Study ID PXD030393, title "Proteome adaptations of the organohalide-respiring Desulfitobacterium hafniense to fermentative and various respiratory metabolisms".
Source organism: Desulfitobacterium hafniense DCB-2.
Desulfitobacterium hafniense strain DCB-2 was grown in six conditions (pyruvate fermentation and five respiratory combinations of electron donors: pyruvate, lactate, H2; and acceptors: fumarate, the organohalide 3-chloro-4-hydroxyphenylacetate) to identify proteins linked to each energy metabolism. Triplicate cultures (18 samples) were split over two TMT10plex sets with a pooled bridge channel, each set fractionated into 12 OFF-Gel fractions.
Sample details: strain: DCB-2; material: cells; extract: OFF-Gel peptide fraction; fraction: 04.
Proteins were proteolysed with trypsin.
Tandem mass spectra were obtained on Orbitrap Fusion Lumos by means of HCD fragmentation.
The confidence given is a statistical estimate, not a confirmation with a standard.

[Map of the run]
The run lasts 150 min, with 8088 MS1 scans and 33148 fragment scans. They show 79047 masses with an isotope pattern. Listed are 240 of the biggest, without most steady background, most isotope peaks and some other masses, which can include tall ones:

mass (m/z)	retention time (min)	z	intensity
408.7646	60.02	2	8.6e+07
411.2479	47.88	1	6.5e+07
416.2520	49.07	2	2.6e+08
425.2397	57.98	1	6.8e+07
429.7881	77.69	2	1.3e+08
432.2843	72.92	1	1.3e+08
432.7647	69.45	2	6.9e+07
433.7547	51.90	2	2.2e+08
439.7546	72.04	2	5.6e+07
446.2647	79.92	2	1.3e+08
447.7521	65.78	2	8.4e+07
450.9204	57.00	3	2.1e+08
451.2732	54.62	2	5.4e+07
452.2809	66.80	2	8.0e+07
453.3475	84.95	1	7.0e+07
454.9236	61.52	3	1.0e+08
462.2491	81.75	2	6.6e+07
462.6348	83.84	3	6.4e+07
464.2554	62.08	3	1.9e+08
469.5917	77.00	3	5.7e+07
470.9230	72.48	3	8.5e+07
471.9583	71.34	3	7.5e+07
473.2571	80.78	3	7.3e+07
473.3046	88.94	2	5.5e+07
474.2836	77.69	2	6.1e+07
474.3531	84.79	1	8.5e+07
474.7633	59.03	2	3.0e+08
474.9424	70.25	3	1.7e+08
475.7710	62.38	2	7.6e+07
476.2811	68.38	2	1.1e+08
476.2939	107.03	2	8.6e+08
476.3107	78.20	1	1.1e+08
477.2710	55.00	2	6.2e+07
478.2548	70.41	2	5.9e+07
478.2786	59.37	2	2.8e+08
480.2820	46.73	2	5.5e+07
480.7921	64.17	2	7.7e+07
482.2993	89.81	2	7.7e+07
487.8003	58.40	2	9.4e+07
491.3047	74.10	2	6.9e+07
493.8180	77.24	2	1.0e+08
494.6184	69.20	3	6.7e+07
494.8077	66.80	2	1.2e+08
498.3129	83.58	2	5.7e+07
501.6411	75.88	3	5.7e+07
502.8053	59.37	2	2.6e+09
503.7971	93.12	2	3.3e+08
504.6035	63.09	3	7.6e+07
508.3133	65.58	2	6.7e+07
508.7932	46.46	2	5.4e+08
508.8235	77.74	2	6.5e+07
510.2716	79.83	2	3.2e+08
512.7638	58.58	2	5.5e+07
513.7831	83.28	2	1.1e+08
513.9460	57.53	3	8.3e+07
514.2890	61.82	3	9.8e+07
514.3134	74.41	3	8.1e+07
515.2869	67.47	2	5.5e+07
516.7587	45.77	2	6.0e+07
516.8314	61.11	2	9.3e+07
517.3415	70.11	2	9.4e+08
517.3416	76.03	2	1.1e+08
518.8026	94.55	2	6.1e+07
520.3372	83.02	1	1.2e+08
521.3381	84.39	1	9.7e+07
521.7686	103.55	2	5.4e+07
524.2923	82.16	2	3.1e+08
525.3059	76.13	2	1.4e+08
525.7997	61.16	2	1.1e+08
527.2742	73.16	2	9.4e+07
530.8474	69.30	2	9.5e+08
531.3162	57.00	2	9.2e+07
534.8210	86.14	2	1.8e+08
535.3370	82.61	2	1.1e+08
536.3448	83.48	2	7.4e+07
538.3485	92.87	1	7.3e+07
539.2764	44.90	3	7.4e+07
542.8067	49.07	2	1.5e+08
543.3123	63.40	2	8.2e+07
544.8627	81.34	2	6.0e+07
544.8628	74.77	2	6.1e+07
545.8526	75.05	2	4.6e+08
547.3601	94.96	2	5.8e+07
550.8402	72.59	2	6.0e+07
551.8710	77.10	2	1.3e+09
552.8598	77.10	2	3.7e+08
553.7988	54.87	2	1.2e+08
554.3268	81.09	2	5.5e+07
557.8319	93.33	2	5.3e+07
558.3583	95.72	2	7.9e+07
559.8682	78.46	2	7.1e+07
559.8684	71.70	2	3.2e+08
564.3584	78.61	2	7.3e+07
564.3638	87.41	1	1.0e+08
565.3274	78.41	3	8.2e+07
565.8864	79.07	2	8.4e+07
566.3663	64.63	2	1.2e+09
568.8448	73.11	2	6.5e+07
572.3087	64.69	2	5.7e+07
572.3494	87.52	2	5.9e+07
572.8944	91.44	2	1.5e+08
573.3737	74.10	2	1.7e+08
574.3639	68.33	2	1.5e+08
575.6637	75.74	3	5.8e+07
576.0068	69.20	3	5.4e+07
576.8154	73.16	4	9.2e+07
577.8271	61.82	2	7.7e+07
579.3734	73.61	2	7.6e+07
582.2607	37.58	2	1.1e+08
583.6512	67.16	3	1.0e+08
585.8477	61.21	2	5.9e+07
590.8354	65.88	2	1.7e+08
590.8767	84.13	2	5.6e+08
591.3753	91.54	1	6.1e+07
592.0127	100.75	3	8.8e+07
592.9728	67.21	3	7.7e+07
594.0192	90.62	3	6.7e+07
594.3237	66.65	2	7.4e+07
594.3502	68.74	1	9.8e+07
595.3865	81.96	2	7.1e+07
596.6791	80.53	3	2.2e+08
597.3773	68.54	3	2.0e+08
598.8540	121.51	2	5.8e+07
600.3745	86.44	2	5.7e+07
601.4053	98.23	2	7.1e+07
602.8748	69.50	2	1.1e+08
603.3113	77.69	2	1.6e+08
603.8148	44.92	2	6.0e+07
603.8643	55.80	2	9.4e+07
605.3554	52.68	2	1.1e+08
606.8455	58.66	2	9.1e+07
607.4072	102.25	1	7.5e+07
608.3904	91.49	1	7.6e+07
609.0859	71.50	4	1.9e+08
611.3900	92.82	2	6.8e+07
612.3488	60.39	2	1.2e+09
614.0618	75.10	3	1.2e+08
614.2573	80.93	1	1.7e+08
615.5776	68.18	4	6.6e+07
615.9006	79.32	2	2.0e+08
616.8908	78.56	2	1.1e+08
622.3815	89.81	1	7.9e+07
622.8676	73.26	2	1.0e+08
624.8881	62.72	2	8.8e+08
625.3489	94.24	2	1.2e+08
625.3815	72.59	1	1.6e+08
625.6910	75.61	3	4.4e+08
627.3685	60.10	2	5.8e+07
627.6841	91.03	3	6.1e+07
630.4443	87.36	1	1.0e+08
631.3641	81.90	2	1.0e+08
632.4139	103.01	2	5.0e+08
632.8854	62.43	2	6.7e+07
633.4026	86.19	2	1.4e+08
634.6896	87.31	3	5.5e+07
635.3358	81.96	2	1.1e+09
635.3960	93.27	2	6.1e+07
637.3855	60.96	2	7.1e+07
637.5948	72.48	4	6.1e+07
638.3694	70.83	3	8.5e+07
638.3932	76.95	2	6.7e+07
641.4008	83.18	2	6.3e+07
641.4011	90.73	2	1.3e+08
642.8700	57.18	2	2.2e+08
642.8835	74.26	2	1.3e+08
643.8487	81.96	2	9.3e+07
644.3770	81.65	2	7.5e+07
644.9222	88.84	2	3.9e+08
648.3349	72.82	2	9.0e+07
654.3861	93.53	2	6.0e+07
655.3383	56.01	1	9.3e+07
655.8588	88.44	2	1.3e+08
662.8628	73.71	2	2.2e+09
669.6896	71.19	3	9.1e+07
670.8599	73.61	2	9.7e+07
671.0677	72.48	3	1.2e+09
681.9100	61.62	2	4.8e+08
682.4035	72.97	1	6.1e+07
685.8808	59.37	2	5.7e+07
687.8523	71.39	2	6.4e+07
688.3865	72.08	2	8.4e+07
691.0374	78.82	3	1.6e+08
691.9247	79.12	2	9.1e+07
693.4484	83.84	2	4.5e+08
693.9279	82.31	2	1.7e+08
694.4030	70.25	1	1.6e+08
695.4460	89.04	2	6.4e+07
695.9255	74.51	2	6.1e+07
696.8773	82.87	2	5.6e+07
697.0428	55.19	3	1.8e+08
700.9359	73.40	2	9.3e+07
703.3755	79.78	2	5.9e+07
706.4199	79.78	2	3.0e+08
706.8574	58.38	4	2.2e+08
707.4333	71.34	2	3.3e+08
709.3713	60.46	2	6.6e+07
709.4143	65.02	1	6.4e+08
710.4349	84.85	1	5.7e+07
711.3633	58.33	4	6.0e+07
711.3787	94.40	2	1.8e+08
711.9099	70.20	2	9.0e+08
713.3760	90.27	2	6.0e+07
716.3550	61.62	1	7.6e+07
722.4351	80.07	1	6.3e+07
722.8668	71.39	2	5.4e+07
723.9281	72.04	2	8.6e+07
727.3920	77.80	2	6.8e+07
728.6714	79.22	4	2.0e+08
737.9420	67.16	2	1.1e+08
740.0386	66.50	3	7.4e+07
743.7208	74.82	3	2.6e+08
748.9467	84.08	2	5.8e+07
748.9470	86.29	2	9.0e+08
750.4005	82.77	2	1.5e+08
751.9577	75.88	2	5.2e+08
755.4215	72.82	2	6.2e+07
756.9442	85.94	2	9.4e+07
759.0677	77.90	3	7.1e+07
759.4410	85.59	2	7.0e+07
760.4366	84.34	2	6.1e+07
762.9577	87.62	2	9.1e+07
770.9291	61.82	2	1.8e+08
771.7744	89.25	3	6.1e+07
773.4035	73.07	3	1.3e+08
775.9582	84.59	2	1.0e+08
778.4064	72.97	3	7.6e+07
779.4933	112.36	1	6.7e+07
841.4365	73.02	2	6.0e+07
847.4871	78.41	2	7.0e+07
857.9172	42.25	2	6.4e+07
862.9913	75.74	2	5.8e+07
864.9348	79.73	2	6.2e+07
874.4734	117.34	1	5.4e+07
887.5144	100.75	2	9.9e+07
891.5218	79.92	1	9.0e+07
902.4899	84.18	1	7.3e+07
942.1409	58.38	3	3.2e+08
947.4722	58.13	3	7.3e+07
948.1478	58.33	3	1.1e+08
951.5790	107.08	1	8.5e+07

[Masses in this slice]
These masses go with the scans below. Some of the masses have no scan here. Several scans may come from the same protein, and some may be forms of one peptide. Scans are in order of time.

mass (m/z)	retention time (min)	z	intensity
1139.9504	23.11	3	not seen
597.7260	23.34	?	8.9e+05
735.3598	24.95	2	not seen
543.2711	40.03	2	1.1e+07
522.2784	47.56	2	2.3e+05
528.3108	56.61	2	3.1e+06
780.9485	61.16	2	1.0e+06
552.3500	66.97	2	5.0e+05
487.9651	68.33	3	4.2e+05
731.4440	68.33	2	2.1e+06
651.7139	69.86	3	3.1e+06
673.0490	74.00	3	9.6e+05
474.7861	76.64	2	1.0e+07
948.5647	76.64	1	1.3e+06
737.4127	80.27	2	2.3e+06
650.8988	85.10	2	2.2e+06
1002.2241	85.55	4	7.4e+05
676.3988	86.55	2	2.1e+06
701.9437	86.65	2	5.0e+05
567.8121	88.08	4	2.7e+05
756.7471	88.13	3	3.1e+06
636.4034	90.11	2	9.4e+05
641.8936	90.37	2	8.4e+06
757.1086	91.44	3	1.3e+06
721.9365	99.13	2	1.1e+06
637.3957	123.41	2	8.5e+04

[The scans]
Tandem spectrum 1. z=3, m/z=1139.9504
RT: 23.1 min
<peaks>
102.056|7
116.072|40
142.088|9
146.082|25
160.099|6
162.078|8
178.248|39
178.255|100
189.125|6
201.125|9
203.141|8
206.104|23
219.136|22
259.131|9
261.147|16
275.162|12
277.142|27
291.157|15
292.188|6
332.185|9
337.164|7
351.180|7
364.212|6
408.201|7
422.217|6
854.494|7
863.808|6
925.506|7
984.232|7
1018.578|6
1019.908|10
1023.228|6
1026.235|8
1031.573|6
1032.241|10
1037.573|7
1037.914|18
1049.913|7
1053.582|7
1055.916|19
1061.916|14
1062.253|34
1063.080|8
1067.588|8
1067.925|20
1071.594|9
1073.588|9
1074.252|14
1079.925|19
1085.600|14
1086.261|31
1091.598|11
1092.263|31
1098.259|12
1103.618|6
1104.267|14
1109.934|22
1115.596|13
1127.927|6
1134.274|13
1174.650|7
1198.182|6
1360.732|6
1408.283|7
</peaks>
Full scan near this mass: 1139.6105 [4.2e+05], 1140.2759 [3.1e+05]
Annotation: no ion series assigned
Peptide candidates: unidentified

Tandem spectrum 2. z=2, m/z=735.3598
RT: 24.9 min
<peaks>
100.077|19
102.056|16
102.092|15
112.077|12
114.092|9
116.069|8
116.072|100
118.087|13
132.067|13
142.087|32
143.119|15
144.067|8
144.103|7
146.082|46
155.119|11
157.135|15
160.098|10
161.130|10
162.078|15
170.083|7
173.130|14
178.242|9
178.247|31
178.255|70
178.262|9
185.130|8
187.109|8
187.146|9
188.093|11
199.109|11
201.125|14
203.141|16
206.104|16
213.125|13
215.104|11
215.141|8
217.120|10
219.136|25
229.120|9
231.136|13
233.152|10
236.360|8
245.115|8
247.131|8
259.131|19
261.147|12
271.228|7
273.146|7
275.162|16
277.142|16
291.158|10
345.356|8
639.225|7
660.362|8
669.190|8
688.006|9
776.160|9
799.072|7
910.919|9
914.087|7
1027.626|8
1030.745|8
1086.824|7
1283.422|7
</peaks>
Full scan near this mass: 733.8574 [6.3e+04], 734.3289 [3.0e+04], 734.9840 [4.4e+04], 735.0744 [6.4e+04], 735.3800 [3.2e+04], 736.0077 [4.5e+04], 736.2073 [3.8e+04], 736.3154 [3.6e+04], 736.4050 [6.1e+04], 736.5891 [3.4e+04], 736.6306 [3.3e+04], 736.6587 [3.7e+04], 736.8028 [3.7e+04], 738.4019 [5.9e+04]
Annotation: no ion series assigned
Peptide candidates: unidentified

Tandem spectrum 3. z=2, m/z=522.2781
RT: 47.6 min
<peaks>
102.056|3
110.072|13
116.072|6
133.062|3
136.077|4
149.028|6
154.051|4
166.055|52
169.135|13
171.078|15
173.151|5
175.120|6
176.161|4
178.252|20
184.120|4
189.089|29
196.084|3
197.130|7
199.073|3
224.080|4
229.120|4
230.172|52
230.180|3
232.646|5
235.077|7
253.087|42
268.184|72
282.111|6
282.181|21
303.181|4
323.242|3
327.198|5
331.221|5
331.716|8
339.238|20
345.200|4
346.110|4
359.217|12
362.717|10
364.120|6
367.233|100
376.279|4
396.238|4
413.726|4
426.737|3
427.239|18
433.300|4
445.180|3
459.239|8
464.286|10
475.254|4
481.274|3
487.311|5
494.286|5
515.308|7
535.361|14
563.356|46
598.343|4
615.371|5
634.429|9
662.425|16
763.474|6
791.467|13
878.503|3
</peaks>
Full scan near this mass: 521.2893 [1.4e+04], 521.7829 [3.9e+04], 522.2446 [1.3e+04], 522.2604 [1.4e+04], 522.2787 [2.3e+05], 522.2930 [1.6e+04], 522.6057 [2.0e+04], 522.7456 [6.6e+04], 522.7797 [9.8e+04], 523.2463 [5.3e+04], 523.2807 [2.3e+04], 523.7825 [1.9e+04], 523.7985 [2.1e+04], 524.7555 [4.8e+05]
Annotation:
102.056  immonium E
110.072  immonium H
166.055  y(1)
169.135  PV-CO internal
189.089  y(2)-CH4SO
197.130  PV internal
229.120  VE internal
230.172  intact tag
235.077  y(2)-H2O
253.087  y(2)
331.716  b(4)^2+
339.238  a(1)
364.120  y(3)-H2O
367.233  b(1)
396.238  b(5)^2+
464.286  b(2)
535.361  a(3)
563.356  b(3)
634.429  a(4)
662.425  b(4)
763.474  a(5)
791.467  b(5)
878.503  b(6)
Peptide candidates:
1) (tmt)-HPVVESM(ox) - firm
Source protein: DNA mismatch repair protein MutS (mutS, Q24X61)

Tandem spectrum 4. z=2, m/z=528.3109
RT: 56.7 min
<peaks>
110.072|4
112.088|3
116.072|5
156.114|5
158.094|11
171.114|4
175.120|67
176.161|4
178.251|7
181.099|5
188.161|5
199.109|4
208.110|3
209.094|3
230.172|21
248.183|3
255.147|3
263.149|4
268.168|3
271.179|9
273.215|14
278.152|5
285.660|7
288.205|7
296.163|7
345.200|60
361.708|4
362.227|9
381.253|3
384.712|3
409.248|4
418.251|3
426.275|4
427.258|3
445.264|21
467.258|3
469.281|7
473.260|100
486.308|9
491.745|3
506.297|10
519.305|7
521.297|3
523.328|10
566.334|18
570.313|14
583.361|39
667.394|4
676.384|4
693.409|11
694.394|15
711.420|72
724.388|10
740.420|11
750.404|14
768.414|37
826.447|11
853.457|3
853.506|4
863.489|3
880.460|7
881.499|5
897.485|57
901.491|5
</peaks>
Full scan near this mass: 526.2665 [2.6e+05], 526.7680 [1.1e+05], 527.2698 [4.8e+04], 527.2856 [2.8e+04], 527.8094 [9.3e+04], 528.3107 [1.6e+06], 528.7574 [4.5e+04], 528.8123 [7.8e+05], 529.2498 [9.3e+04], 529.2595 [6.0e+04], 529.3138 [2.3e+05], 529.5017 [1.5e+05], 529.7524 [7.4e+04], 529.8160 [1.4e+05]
Annotation:
112.088  immonium R-NH3
158.094  y(1)-NH3
171.114  PT-CO internal
175.120  y(1)
181.099  PT-H2O internal
199.109  PT internal
230.172  intact tag
271.179  y(2)-NH3
278.152  PPT-H2O internal
288.205  y(2)
296.163  PPT internal
345.200  b(1)
409.248  PPTI internal
445.264  a(2)
469.281  y(4)-NH3
473.260  b(2)
486.308  y(4)
519.305  precursor-H2O^2+
566.334  y(5)-NH3
570.313  b(3)
583.361  y(5)
693.409  y(6)-H2O
694.394  y(6)-NH3
711.420  y(6)
740.420  a(5)
750.404  b(5)-H2O
768.414  b(5)
853.506  a(6)
863.489  b(6)-H2O
881.499  b(6)
Peptide candidates:
1) (tmt)-DQPPTIR - firm
Source protein: 60 kDa chaperonin (Dhaf_0716, B8FVZ4)

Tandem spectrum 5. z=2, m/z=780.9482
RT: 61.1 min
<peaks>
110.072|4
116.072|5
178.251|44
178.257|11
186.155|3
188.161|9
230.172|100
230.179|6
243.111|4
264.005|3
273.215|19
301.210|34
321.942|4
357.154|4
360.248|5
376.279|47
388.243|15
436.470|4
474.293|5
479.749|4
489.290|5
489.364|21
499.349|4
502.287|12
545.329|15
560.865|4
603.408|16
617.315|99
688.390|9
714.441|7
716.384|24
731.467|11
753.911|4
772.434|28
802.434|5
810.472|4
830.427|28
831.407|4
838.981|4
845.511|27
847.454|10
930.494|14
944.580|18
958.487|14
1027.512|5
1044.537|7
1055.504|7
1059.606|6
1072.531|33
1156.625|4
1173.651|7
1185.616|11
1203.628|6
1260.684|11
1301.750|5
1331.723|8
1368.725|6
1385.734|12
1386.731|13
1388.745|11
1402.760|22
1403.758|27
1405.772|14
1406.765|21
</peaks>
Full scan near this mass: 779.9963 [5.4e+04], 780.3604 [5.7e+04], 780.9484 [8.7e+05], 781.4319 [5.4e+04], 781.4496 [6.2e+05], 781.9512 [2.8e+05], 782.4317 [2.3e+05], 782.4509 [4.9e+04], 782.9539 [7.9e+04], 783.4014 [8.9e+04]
Annotation:
230.172  intact tag
243.111  NQ internal
273.215  a(1)
301.210  b(1)
357.154  NQN internal
360.248  a(2)
376.279  y(1)
388.243  b(2)
474.293  a(3)
489.364  y(2)
502.287  b(3)
603.408  y(3)
617.315  b(4)
688.390  a(5)
714.441  y(4)-NH3
716.384  b(5)
731.467  y(4)
772.434  precursor-NH3^2+
802.434  a(6)
830.427  b(6)
845.511  y(5)
930.494  a(7)
944.580  y(6)
958.487  b(7)
1044.537  a(8)
1055.504  b(8)-NH3
1059.606  y(7)
1072.531  b(8)
1156.625  y(8)-NH3
1173.651  y(8)
1185.616  b(9)
1260.684  y(9)
Peptide candidates:
1) (tmt)-ASNDVNQNLK(tmt) - firm
Source protein: Polyprenyl synthetase (Dhaf_3361, B8G2M9)

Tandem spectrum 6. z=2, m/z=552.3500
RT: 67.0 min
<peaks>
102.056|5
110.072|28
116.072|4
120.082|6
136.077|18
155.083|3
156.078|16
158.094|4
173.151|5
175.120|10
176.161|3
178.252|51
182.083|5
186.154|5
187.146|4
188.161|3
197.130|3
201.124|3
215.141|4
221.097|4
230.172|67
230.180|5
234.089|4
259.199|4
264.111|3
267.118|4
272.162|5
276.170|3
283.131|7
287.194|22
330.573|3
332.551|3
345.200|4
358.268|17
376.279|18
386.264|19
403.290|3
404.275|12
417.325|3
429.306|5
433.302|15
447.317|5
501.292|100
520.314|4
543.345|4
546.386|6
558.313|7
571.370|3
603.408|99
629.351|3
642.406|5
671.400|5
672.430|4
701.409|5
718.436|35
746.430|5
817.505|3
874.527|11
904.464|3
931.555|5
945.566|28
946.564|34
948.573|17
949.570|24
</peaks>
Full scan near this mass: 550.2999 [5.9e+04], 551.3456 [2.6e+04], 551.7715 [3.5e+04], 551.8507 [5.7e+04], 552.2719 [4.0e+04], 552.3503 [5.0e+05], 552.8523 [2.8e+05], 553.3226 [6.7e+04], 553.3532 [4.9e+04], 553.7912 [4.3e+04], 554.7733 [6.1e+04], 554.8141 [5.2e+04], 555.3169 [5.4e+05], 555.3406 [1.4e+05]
Annotation:
230.172  intact tag
259.199  a(1)
287.194  b(1)
358.268  a(2)
376.279  y(1)
386.264  b(2)
501.292  b(3)
543.345  precursor-H2O^2+
546.386  y(3)
558.313  b(4)
603.408  y(4)
629.351  b(5)
701.409  y(5)-NH3
718.436  y(5)
817.505  y(6)
Peptide candidates:
1) (tmt)-GVDGAVK(tmt) - fair
2) (tmt)-GDVGAVK(tmt) - speculative
The order of two neighbouring residues is in doubt.

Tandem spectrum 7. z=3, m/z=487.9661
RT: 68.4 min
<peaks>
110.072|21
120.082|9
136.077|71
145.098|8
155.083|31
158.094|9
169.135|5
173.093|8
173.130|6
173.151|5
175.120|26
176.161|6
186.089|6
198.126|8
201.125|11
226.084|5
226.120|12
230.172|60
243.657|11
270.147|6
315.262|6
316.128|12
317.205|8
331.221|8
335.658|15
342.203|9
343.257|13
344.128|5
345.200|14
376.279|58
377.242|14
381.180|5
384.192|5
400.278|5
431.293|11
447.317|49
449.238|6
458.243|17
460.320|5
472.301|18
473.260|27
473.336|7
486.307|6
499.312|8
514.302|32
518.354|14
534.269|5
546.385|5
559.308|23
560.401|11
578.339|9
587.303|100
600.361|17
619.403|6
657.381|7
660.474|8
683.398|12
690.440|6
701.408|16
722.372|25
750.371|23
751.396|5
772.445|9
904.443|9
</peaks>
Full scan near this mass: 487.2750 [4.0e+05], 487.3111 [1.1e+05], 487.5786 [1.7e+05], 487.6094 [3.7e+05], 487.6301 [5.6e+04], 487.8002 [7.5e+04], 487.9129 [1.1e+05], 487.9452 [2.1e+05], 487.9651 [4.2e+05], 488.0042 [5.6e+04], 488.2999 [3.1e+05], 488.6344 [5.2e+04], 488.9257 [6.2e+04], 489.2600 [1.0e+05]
Annotation:
230.172  intact tag
315.262  a(1)
343.257  b(1)
376.279  y(1)
447.317  y(2)
472.301  b(2)
518.354  y(3)
600.361  b(3)
619.403  y(4)
683.398  b(4)-H2O
690.440  y(5)
701.408  b(4)
772.445  b(5)
Peptide candidates:
1) (tmt)-LEQTAATAAK(tmt) - firm
Source protein: 60 kDa chaperonin (Dhaf_0716, B8FVZ4)

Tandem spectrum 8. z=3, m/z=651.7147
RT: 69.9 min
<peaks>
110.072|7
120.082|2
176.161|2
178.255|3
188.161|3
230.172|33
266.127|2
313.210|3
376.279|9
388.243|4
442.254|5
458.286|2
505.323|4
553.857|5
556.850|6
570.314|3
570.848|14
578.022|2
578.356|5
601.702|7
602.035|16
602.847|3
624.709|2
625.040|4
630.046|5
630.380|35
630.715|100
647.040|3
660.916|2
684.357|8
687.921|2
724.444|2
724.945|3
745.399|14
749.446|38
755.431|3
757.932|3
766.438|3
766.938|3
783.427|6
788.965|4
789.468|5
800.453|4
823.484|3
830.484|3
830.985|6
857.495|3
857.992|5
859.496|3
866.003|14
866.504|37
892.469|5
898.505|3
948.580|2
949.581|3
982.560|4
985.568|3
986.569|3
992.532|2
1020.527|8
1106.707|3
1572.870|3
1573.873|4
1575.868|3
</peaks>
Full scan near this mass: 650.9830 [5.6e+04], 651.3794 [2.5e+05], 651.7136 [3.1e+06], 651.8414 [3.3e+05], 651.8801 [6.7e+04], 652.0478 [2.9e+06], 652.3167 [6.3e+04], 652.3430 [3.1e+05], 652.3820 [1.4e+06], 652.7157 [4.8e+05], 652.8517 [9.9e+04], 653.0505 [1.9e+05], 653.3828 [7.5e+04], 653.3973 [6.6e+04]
Annotation:
120.082  immonium F
230.172  intact tag
376.279  y(1)
442.254  b(2)-CH4SO
505.323  y(2)
553.857  y(5)^2+
570.314  b(3)-CH4SO
602.847  b(6)^2+
630.380  precursor-CH4SO^3+
684.357  b(4)-CH4SO
724.444  y(8)^2+
724.945  y(8)^2+ isotope
749.446  y(4)
783.427  b(5)-CH4SO
788.965  y(9)^2+
789.468  y(9)^2+ isotope
1106.707  y(5)
Peptide candidates:
1) (tmt)-M(ox)EQNVK(tmt)PFEK(tmt) - good
Source protein: Uncharacterized protein (Dhaf_0837, B8FX14)

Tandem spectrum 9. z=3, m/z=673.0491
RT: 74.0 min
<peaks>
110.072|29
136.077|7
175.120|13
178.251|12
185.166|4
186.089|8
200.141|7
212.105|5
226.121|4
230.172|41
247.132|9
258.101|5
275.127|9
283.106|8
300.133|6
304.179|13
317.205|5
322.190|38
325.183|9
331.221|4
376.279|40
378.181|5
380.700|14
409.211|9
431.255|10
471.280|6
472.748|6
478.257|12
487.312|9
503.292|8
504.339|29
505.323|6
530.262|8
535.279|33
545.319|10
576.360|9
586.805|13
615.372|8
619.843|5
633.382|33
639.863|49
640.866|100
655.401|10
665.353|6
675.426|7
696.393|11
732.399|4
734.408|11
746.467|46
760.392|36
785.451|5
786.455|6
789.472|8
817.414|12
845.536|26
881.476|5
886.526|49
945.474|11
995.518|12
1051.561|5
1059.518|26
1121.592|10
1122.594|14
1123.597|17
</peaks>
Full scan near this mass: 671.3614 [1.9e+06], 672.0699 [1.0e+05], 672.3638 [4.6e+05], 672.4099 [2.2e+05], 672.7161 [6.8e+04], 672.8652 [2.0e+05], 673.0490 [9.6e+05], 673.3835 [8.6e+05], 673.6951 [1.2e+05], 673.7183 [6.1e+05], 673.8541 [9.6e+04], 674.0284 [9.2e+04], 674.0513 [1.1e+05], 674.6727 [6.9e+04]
Annotation:
230.172  intact tag
300.133  GQN internal
331.221  b(1)
376.279  y(1)
471.280  b(3)-CH4SO
478.257  b(2)
487.312  y(2)-NH3
504.339  y(2)
535.279  b(3)
615.372  y(3)-H2O
633.382  y(3)
696.393  b(5)-CH4SO
732.399  a(5)
746.467  y(4)
760.392  b(5)
817.414  b(6)
845.536  y(5)
881.476  b(7)-CH4SO
945.474  b(7)
995.518  b(8)-CH4SO
1059.518  b(8)
Peptide candidates:
1) (tmt)-TM(ox)GPQGQNIVIEQK(tmt) - firm
Source protein: 60 kDa chaperonin (Dhaf_0716, B8FVZ4)

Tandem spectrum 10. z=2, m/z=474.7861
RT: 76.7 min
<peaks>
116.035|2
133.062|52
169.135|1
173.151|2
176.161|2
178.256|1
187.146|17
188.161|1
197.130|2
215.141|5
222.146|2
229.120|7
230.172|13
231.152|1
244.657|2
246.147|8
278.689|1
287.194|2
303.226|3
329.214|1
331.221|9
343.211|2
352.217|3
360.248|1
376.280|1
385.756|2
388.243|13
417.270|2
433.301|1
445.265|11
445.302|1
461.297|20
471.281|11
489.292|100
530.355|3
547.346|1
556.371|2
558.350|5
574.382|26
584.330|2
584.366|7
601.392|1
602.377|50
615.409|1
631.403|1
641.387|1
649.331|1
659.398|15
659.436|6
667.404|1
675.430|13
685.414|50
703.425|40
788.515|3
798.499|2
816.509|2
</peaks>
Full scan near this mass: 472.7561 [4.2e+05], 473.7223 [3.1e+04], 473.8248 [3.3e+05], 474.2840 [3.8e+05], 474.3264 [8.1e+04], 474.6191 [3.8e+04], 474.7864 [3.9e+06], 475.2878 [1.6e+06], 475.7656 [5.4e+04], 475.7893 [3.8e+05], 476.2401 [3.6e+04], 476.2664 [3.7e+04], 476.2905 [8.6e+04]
Annotation:
116.035  y(1)-NH3
133.062  y(1)
187.146  TI-CO internal
197.130  TI-H2O internal
215.141  TI internal
229.120  y(2)-NH3
230.172  intact tag
246.147  y(2)
303.226  a(1)
331.221  b(1)
360.248  a(2)
388.243  b(2)
461.297  a(3)
471.281  b(3)-H2O
489.292  b(3)
574.382  a(4)
584.366  b(4)-H2O
602.377  b(4)
675.430  a(5)
685.414  b(5)-H2O
703.425  b(5)
788.515  a(6)
798.499  b(6)-H2O
816.509  b(6)
Peptide candidates:
1) (tmt)-TGTITLN - firm
Source protein: Flagellar hook protein FlgE (Dhaf_4124, B8FTP1)

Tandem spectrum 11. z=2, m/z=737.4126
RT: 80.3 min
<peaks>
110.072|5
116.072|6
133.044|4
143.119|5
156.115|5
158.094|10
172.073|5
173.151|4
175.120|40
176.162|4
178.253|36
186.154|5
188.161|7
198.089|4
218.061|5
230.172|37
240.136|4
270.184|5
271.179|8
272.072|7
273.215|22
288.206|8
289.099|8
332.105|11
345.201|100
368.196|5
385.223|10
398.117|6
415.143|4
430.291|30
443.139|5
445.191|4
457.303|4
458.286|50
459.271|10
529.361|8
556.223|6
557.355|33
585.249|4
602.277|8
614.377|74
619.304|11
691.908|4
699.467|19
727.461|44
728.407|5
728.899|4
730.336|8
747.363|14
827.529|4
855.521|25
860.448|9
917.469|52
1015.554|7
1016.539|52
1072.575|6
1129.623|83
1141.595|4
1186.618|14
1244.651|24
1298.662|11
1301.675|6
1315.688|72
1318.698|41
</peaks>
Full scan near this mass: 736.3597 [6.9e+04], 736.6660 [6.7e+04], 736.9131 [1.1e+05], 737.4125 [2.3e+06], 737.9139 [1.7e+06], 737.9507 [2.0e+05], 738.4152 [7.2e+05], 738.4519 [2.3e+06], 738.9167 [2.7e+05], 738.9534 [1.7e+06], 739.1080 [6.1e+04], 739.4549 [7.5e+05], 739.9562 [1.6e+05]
Annotation:
133.044  immonium C(cam)
158.094  y(1)-NH3
172.073  GN internal
175.120  y(1)
218.061  C(cam)G internal
230.172  intact tag
270.184  IVG internal
271.179  y(2)-NH3
288.206  y(2)
289.099  QC(cam) internal
332.105  C(cam)GN internal
345.201  b(1)
385.223  y(3)-NH3
430.291  a(2)
445.191  C(cam)GNL internal
458.286  b(2)
459.271  y(4)
529.361  a(3)
557.355  b(3)
602.277  y(5)-NH3
614.377  b(4)
619.304  y(5)
699.467  a(5)
727.461  b(5)
728.407  precursor-H2O^2+
728.899  precursor-NH3^2+
730.336  y(6)-NH3
747.363  y(6)
827.529  a(6)
855.521  b(6)
860.448  y(7)
917.469  y(8)
1015.554  b(7)
1016.539  y(9)
1072.575  b(8)
1129.623  y(10)
1186.618  b(9)
Peptide candidates:
1) (tmt)-DIVGIQC(cam)GNLR - firm
Source protein: Uncharacterized protein (Dhaf_0837, B8FX14)

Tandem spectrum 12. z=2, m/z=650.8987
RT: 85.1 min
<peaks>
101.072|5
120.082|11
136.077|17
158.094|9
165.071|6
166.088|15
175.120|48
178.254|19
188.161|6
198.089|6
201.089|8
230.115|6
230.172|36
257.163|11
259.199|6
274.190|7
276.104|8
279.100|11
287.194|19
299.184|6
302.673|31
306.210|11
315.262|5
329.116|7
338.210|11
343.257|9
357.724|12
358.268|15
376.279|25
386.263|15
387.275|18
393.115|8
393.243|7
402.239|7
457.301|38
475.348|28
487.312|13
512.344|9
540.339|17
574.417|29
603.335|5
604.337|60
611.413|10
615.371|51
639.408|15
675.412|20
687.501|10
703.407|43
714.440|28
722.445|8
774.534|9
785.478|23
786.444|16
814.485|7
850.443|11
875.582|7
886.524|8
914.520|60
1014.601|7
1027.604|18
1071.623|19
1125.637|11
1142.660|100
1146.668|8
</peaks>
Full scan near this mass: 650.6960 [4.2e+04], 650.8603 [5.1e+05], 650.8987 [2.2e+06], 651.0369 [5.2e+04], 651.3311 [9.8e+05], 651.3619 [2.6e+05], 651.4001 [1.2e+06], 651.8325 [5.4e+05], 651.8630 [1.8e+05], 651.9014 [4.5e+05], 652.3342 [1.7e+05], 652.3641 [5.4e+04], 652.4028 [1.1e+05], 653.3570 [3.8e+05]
Annotation:
101.072  immonium Q
158.094  y(1)-NH3
175.120  y(1)
230.172  intact tag
257.163  y(2)-NH3
259.199  a(1)
274.190  y(2)
287.194  b(1)
358.268  a(2)
386.263  b(2)
387.275  y(3)
487.312  b(3)
615.371  b(4)
714.440  b(5)
785.478  b(6)
814.485  y(7)
886.524  a(7)
914.520  b(7)
1014.601  y(9)
1027.604  b(8)
Peptide candidates:
1) (tmt)-GVTQVAELVR - firm
Source protein: 60 kDa chaperonin (Dhaf_0716, B8FVZ4)

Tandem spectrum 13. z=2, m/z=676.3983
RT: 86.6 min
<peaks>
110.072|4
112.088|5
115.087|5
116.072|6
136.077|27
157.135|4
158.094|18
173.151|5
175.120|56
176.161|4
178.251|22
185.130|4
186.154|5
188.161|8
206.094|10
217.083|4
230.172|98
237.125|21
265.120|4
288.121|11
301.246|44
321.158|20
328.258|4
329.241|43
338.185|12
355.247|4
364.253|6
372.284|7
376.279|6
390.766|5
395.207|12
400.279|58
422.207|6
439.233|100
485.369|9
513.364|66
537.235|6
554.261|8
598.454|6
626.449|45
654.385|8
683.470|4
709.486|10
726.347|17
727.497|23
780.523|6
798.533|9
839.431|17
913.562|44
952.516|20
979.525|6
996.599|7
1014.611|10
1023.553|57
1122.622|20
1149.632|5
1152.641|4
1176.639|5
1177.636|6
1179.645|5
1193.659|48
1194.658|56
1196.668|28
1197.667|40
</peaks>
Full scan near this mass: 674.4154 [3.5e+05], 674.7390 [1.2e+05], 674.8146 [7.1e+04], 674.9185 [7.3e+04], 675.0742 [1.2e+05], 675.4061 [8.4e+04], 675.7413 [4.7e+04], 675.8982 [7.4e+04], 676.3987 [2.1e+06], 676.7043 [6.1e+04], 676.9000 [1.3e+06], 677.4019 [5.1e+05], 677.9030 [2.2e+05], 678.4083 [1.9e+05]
Annotation:
112.088  immonium R-NH3
136.077  immonium Y
157.135  AL-CO internal
158.094  y(1)-NH3
175.120  y(1)
185.130  AL internal
217.083  DT internal
230.172  intact tag
237.125  TY-CO internal
265.120  TY internal
288.121  TAD internal
301.246  a(1)
321.158  y(2)-NH3
329.241  b(1)
338.185  y(2)
372.284  a(2)
400.279  b(2)
422.207  y(3)-NH3
439.233  y(3)
485.369  a(3)
513.364  b(3)
537.235  y(4)-NH3
554.261  y(4)
598.454  a(4)
626.449  b(4)
709.486  b(5)-H2O
726.347  y(6)
727.497  b(5)
780.523  b(6)-H2O
798.533  b(6)
839.431  y(7)
913.562  b(7)
952.516  y(8)
996.599  b(8)-H2O
1014.611  b(8)
1023.553  y(9)
Peptide candidates:
1) (tmt)-VALITADTYR - firm
Source protein: Flagellar biosynthesis protein FlhF (Dhaf_4133, B8FTQ0)

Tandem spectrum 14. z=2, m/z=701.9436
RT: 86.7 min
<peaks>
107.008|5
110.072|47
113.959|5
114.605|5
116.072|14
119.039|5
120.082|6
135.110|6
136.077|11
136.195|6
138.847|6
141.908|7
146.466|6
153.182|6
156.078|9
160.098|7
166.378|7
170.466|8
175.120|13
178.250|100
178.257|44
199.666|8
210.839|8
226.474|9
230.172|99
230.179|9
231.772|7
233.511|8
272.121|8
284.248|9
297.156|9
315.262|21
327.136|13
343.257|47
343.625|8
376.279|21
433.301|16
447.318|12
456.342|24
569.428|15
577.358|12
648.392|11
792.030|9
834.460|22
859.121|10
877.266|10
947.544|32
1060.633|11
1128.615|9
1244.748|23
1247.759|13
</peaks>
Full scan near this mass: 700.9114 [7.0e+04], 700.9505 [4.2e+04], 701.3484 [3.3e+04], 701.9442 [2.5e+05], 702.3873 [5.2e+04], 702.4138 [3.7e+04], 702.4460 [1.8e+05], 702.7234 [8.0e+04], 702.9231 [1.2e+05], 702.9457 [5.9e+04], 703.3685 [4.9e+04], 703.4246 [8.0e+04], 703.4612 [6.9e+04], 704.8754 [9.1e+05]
Annotation:
230.172  intact tag
315.262  a(1)
343.257  b(1)
376.279  y(1)
433.301  y(2)
456.342  b(2)
569.428  b(3)
577.358  y(4)
648.392  y(5)
834.460  y(7)
947.544  y(8)
1060.633  y(9)
Peptide candidates:
1) (tmt)-LILGEAGSGK(tmt) - firm
Source protein: Uncharacterized protein (Dhaf_0837, B8FX14)

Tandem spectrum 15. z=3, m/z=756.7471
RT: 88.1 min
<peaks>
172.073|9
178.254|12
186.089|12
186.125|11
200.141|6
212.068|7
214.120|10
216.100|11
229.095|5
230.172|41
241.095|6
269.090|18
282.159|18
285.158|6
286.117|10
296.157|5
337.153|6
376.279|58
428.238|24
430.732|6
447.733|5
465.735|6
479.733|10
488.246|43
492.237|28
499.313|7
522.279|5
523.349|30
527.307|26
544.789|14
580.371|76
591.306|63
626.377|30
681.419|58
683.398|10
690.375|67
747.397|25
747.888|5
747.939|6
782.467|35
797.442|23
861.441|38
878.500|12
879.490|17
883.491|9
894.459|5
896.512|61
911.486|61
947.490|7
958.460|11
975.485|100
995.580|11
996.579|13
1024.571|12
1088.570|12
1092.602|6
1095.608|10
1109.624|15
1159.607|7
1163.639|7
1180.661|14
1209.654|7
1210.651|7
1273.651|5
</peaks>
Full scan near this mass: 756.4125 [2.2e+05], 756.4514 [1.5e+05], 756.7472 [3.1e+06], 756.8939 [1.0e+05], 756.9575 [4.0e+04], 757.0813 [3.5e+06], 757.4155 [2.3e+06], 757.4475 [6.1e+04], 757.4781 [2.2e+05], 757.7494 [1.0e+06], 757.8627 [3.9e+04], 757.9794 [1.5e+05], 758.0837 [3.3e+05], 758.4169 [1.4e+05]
Annotation:
172.073  GN internal
186.089  AN internal
186.125  NV-CO internal
214.120  NV internal
216.100  NT internal
229.095  NN internal
230.172  intact tag
285.158  ANV internal
286.117  GNN internal
376.279  y(1)
428.238  b(2)-CH4SO
492.237  b(2)
523.349  y(2)
527.307  b(3)-CH4SO
580.371  y(3)
591.306  b(3)
626.377  b(4)-CH4SO
681.419  y(4)
683.398  b(5)-CH4SO
690.375  b(4)
747.397  b(5)
782.467  y(5)
797.442  b(6)-CH4SO
861.441  b(6)
878.500  y(6)-H2O
879.490  y(6)-NH3
896.512  y(6)
911.486  b(7)-CH4SO
947.490  a(7)
958.460  b(7)-NH3
975.485  b(7)
995.580  y(7)
996.579  y(7) isotope
1024.571  b(8)-CH4SO
1088.570  b(8)
1092.602  y(8)-NH3
1095.608  b(9)-CH4SO
1109.624  y(8)
1159.607  b(9)
1163.639  y(9)-NH3
1180.661  y(9)
1209.654  b(10)-CH4SO
1210.651  b(10)-CH4SO isotope
1273.651  b(10)
Peptide candidates:
1) (tmt)-M(ox)DVVGNNIANVNTTGFK(tmt) - firm
Source protein: Flagellar hook protein FlgE (Dhaf_4124, B8FTP1)

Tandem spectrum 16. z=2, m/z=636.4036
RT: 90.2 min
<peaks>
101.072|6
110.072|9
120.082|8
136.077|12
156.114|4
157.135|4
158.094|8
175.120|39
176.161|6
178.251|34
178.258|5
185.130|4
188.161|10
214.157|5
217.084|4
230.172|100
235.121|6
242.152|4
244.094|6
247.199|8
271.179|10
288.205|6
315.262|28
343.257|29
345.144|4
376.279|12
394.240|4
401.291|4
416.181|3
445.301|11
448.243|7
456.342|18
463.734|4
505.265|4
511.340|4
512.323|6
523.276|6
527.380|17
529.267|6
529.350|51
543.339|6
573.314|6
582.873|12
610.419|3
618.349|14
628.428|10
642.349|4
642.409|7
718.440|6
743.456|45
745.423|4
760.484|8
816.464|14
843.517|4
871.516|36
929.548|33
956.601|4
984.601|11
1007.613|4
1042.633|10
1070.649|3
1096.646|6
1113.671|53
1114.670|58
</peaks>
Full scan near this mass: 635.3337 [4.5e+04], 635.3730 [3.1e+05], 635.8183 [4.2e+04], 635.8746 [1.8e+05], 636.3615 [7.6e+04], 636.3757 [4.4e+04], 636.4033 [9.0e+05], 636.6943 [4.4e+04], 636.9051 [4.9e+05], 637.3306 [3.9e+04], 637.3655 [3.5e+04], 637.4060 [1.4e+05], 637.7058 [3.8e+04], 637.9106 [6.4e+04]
Annotation:
101.072  immonium Q
157.135  LA-CO internal
158.094  y(1)-NH3
175.120  y(1)
185.130  LA internal
214.157  QI-CO internal
217.084  TD internal
230.172  intact tag
242.152  QI internal
244.094  DQ internal
271.179  y(2)-NH3
288.205  y(2)
315.262  a(1)
343.257  b(1)
345.144  TDQ internal
401.291  y(3)
416.181  ATDQ internal
456.342  b(2)
511.340  y(4)-H2O
512.323  y(4)-NH3
527.380  b(3)
529.350  y(4)
610.419  b(4)-H2O
628.428  b(4)
743.456  b(5)
745.423  y(6)
816.464  y(7)
843.517  a(6)
871.516  b(6)
929.548  y(8)
956.601  a(7)
984.601  b(7)
Peptide candidates:
1) (tmt)-ILATDQIIR - firm
Source protein: 60 kDa chaperonin (Dhaf_0716, B8FVZ4)

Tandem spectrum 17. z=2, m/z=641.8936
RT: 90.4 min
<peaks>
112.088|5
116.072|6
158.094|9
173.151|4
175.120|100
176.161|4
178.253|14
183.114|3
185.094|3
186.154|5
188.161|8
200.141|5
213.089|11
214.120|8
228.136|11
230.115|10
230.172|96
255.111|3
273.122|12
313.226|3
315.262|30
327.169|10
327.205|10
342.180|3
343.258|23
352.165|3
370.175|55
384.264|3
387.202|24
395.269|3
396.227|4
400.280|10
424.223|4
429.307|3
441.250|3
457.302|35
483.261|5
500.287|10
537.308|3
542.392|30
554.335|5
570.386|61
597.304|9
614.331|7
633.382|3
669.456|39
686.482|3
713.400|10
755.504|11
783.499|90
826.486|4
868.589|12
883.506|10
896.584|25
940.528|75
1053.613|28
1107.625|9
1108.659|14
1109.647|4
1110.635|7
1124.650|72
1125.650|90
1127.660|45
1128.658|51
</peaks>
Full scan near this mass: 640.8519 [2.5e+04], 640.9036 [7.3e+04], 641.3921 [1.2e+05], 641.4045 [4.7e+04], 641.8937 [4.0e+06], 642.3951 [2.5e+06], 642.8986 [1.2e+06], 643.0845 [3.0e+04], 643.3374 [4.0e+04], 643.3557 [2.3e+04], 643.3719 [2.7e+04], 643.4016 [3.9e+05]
Annotation:
112.088  immonium R-NH3
158.094  y(1)-NH3
175.120  y(1)
185.094  PD-CO internal
200.141  NL-CO internal
213.089  PD internal
214.120  VN internal
228.136  NL internal
230.172  intact tag
273.122  y(2)-NH3
315.262  a(1)
327.205  IVN internal
343.258  b(1)
370.175  y(3)-NH3
387.202  y(3)
400.280  b(2)
429.307  a(3)
457.302  b(3)
483.261  y(4)-NH3
500.287  y(4)
542.392  a(4)
570.386  b(4)
597.304  y(5)-NH3
614.331  y(5)
633.382  precursor-NH3^2+
669.456  b(5)
713.400  y(6)
755.504  a(6)
783.499  b(6)
826.486  y(7)
868.589  a(7)
883.506  y(8)
896.584  b(7)
940.528  y(9)
1108.659  b(9)
Peptide candidates:
1) (tmt)-IGGIVNLPDR - firm
Source protein: CheW protein (Dhaf_4120, B8FTN7)

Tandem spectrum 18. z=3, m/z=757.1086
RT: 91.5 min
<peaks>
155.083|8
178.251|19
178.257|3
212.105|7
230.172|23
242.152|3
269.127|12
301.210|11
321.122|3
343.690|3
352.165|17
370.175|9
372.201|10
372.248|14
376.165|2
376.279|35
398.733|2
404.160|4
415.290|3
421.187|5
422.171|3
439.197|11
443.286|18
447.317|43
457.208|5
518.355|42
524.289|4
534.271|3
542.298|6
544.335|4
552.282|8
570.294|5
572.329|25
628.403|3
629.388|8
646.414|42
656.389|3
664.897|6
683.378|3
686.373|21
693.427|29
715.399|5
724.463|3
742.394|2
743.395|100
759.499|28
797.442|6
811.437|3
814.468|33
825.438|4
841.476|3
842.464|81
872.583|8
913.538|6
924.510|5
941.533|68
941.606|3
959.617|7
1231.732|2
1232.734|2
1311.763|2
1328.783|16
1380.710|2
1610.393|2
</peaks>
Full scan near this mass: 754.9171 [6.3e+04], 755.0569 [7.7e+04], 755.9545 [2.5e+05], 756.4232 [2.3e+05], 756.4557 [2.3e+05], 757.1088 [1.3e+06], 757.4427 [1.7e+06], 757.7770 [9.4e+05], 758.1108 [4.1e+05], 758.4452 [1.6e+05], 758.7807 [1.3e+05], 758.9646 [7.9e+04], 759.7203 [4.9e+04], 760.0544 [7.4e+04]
Annotation:
155.083  PG internal
212.105  PGG internal
230.172  intact tag
242.152  LQ internal
269.127  PGGG internal
301.210  b(1)
370.175  PGGGT internal
372.248  b(2)
376.279  y(1)
415.290  a(3)
443.286  b(3)
447.317  y(2)
457.208  PGGGTS internal
518.355  y(3)
544.335  a(4)
572.329  b(4)
628.403  y(4)-H2O
629.388  y(4)-NH3
646.414  y(4)
656.389  y(12)-NH3^2+
664.897  y(12)^2+
686.373  b(5)
715.399  a(6)
743.395  b(6)
759.499  y(5)
814.468  a(7)
825.438  b(7)-NH3
842.464  b(7)
872.583  y(6)
913.538  a(8)
924.510  b(8)-NH3
941.533  b(8)
941.606  y(7)-H2O
959.617  y(7)
1231.732  y(11)
1232.734  y(11) isotope
1311.763  y(12)-NH3
1328.783  y(12)
1380.710  b(14)-NH3
Peptide candidates:
1) (tmt)-AAAENGVVPGGGTSLLQAAK(tmt) - firm
Source protein: 60 kDa chaperonin (Dhaf_0716, B8FVZ4)

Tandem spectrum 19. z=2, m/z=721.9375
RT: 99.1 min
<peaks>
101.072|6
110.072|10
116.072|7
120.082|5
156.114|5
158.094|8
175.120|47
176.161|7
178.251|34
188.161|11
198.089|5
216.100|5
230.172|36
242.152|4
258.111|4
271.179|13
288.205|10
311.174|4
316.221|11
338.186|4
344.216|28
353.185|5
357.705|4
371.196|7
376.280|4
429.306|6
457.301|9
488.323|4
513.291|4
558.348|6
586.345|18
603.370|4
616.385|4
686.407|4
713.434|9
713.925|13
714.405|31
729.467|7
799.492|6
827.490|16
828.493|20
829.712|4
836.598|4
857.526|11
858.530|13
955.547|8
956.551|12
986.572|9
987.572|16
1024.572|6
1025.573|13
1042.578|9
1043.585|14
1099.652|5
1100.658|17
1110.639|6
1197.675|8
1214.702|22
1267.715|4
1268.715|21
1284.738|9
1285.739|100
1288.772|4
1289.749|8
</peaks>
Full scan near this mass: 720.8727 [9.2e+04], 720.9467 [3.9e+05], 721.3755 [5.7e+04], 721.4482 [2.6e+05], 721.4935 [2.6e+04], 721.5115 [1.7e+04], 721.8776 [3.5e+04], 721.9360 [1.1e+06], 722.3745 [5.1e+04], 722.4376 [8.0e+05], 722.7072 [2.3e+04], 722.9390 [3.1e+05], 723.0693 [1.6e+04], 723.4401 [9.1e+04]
Annotation:
101.072  immonium Q
158.094  y(1)-NH3
175.120  y(1)
230.172  intact tag
271.179  y(2)-NH3
288.205  y(2)
316.221  a(1)
344.216  b(1)
353.185  LEQ-H2O internal
371.196  LEQ internal
429.306  a(2)
457.301  b(2)
488.323  y(4)
558.348  a(3)
586.345  b(3)
616.385  y(5)
686.407  a(4)
714.405  b(4)
729.467  y(6)
799.492  a(5)
827.490  b(5)
857.526  y(7)
955.547  b(6)
986.572  y(8)
1024.572  b(7)-H2O
1042.578  b(7)
1099.652  y(9)
Peptide candidates:
1) (tmt)-NLEQIQSILR - firm
Source protein: 60 kDa chaperonin (Dhaf_0716, B8FVZ4)

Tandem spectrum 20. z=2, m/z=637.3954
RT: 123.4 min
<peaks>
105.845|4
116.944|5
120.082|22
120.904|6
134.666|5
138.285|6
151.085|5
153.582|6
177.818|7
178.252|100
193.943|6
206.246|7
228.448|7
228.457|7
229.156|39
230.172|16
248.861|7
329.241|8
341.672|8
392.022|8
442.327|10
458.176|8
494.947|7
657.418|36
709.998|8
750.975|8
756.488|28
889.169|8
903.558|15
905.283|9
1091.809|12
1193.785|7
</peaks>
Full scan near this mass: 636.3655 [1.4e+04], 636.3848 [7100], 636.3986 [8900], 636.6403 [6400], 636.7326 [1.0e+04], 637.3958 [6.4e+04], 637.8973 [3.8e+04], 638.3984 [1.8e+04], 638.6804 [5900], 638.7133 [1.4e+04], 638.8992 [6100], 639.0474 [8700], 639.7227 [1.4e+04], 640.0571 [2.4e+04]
Annotation:
120.082  immonium F
229.156  y(2)
230.172  intact tag
329.241  b(1)
442.327  b(2)
657.418  b(4)
756.488  b(5)
903.558  b(6)
Peptide candidates:
1) (tmt)-VLSQVFAAPL - firm
Source protein: ATPase associated with various cellular activities AAA_5 (Dhaf_4082, B8FT75)

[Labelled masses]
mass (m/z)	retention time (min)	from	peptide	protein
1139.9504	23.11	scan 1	unassigned	-
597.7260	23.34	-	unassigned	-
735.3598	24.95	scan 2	unassigned	-
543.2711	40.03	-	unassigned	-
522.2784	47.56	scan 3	(tmt)-HPVVESM(ox)	mutS
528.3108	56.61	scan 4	(tmt)-DQPPTIR	60 kDa chaperonin (B8FVZ4)
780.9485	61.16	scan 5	(tmt)-ASNDVNQNLK(tmt)	Polyprenyl synthetase (B8G2M9)
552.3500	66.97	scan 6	(tmt)-GVDGAVK(tmt) (uncertain)	-
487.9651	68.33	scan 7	(tmt)-LEQTAATAAK(tmt)	60 kDa chaperonin (B8FVZ4)
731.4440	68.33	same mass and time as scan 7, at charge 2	(tmt)-LEQTAATAAK(tmt)	60 kDa chaperonin (B8FVZ4)
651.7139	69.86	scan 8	(tmt)-M(ox)EQNVK(tmt)PFEK(tmt)	Uncharacterized protein (B8FX14)
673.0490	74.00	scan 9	(tmt)-TM(ox)GPQGQNIVIEQK(tmt)	60 kDa chaperonin (B8FVZ4)
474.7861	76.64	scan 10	(tmt)-TGTITLN	Flagellar hook protein FlgE (B8FTP1)
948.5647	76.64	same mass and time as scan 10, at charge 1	(tmt)-TGTITLN	Flagellar hook protein FlgE (B8FTP1)
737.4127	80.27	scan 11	(tmt)-DIVGIQC(cam)GNLR	Uncharacterized protein (B8FX14)
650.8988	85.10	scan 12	(tmt)-GVTQVAELVR	60 kDa chaperonin (B8FVZ4)
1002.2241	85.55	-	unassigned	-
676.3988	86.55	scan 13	(tmt)-VALITADTYR	Flagellar biosynthesis protein FlhF (B8FTQ0)
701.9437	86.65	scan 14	(tmt)-LILGEAGSGK(tmt)	Uncharacterized protein (B8FX14)
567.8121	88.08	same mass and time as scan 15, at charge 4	(tmt)-M(ox)DVVGNNIANVNTTGFK(tmt)	Flagellar hook protein FlgE (B8FTP1)
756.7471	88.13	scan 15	(tmt)-M(ox)DVVGNNIANVNTTGFK(tmt)	Flagellar hook protein FlgE (B8FTP1)
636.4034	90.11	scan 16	(tmt)-ILATDQIIR	60 kDa chaperonin (B8FVZ4)
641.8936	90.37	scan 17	(tmt)-IGGIVNLPDR	CheW protein (B8FTN7)
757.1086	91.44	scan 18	(tmt)-AAAENGVVPGGGTSLLQAAK(tmt)	60 kDa chaperonin (B8FVZ4)
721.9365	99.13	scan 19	(tmt)-NLEQIQSILR	60 kDa chaperonin (B8FVZ4)
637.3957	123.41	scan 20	(tmt)-VLSQVFAAPL	ATPase associated with various cellular activities AAA_5 (B8FT75)

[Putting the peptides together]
- Scans 4, 7, 9, 12, 16, 18 and 19: 7 peptides of 60 kDa chaperonin (Dhaf_0716, B8FVZ4). These scans cover residues 23-32, 34-47, 147-156, 210-216, 222-240 and 407-426 of its 541 residues.
- Scans 8, 11 and 14: 3 peptides of Uncharacterized protein (Dhaf_0837, B8FX14). These scans cover residues 1-10, 17-26 and 195-205 of its 234 residues.
- Scans 10 and 15: 2 peptides of Flagellar hook protein FlgE (Dhaf_4124, B8FTP1). These scans cover residues 19-35 and 280-286 of its 426 residues.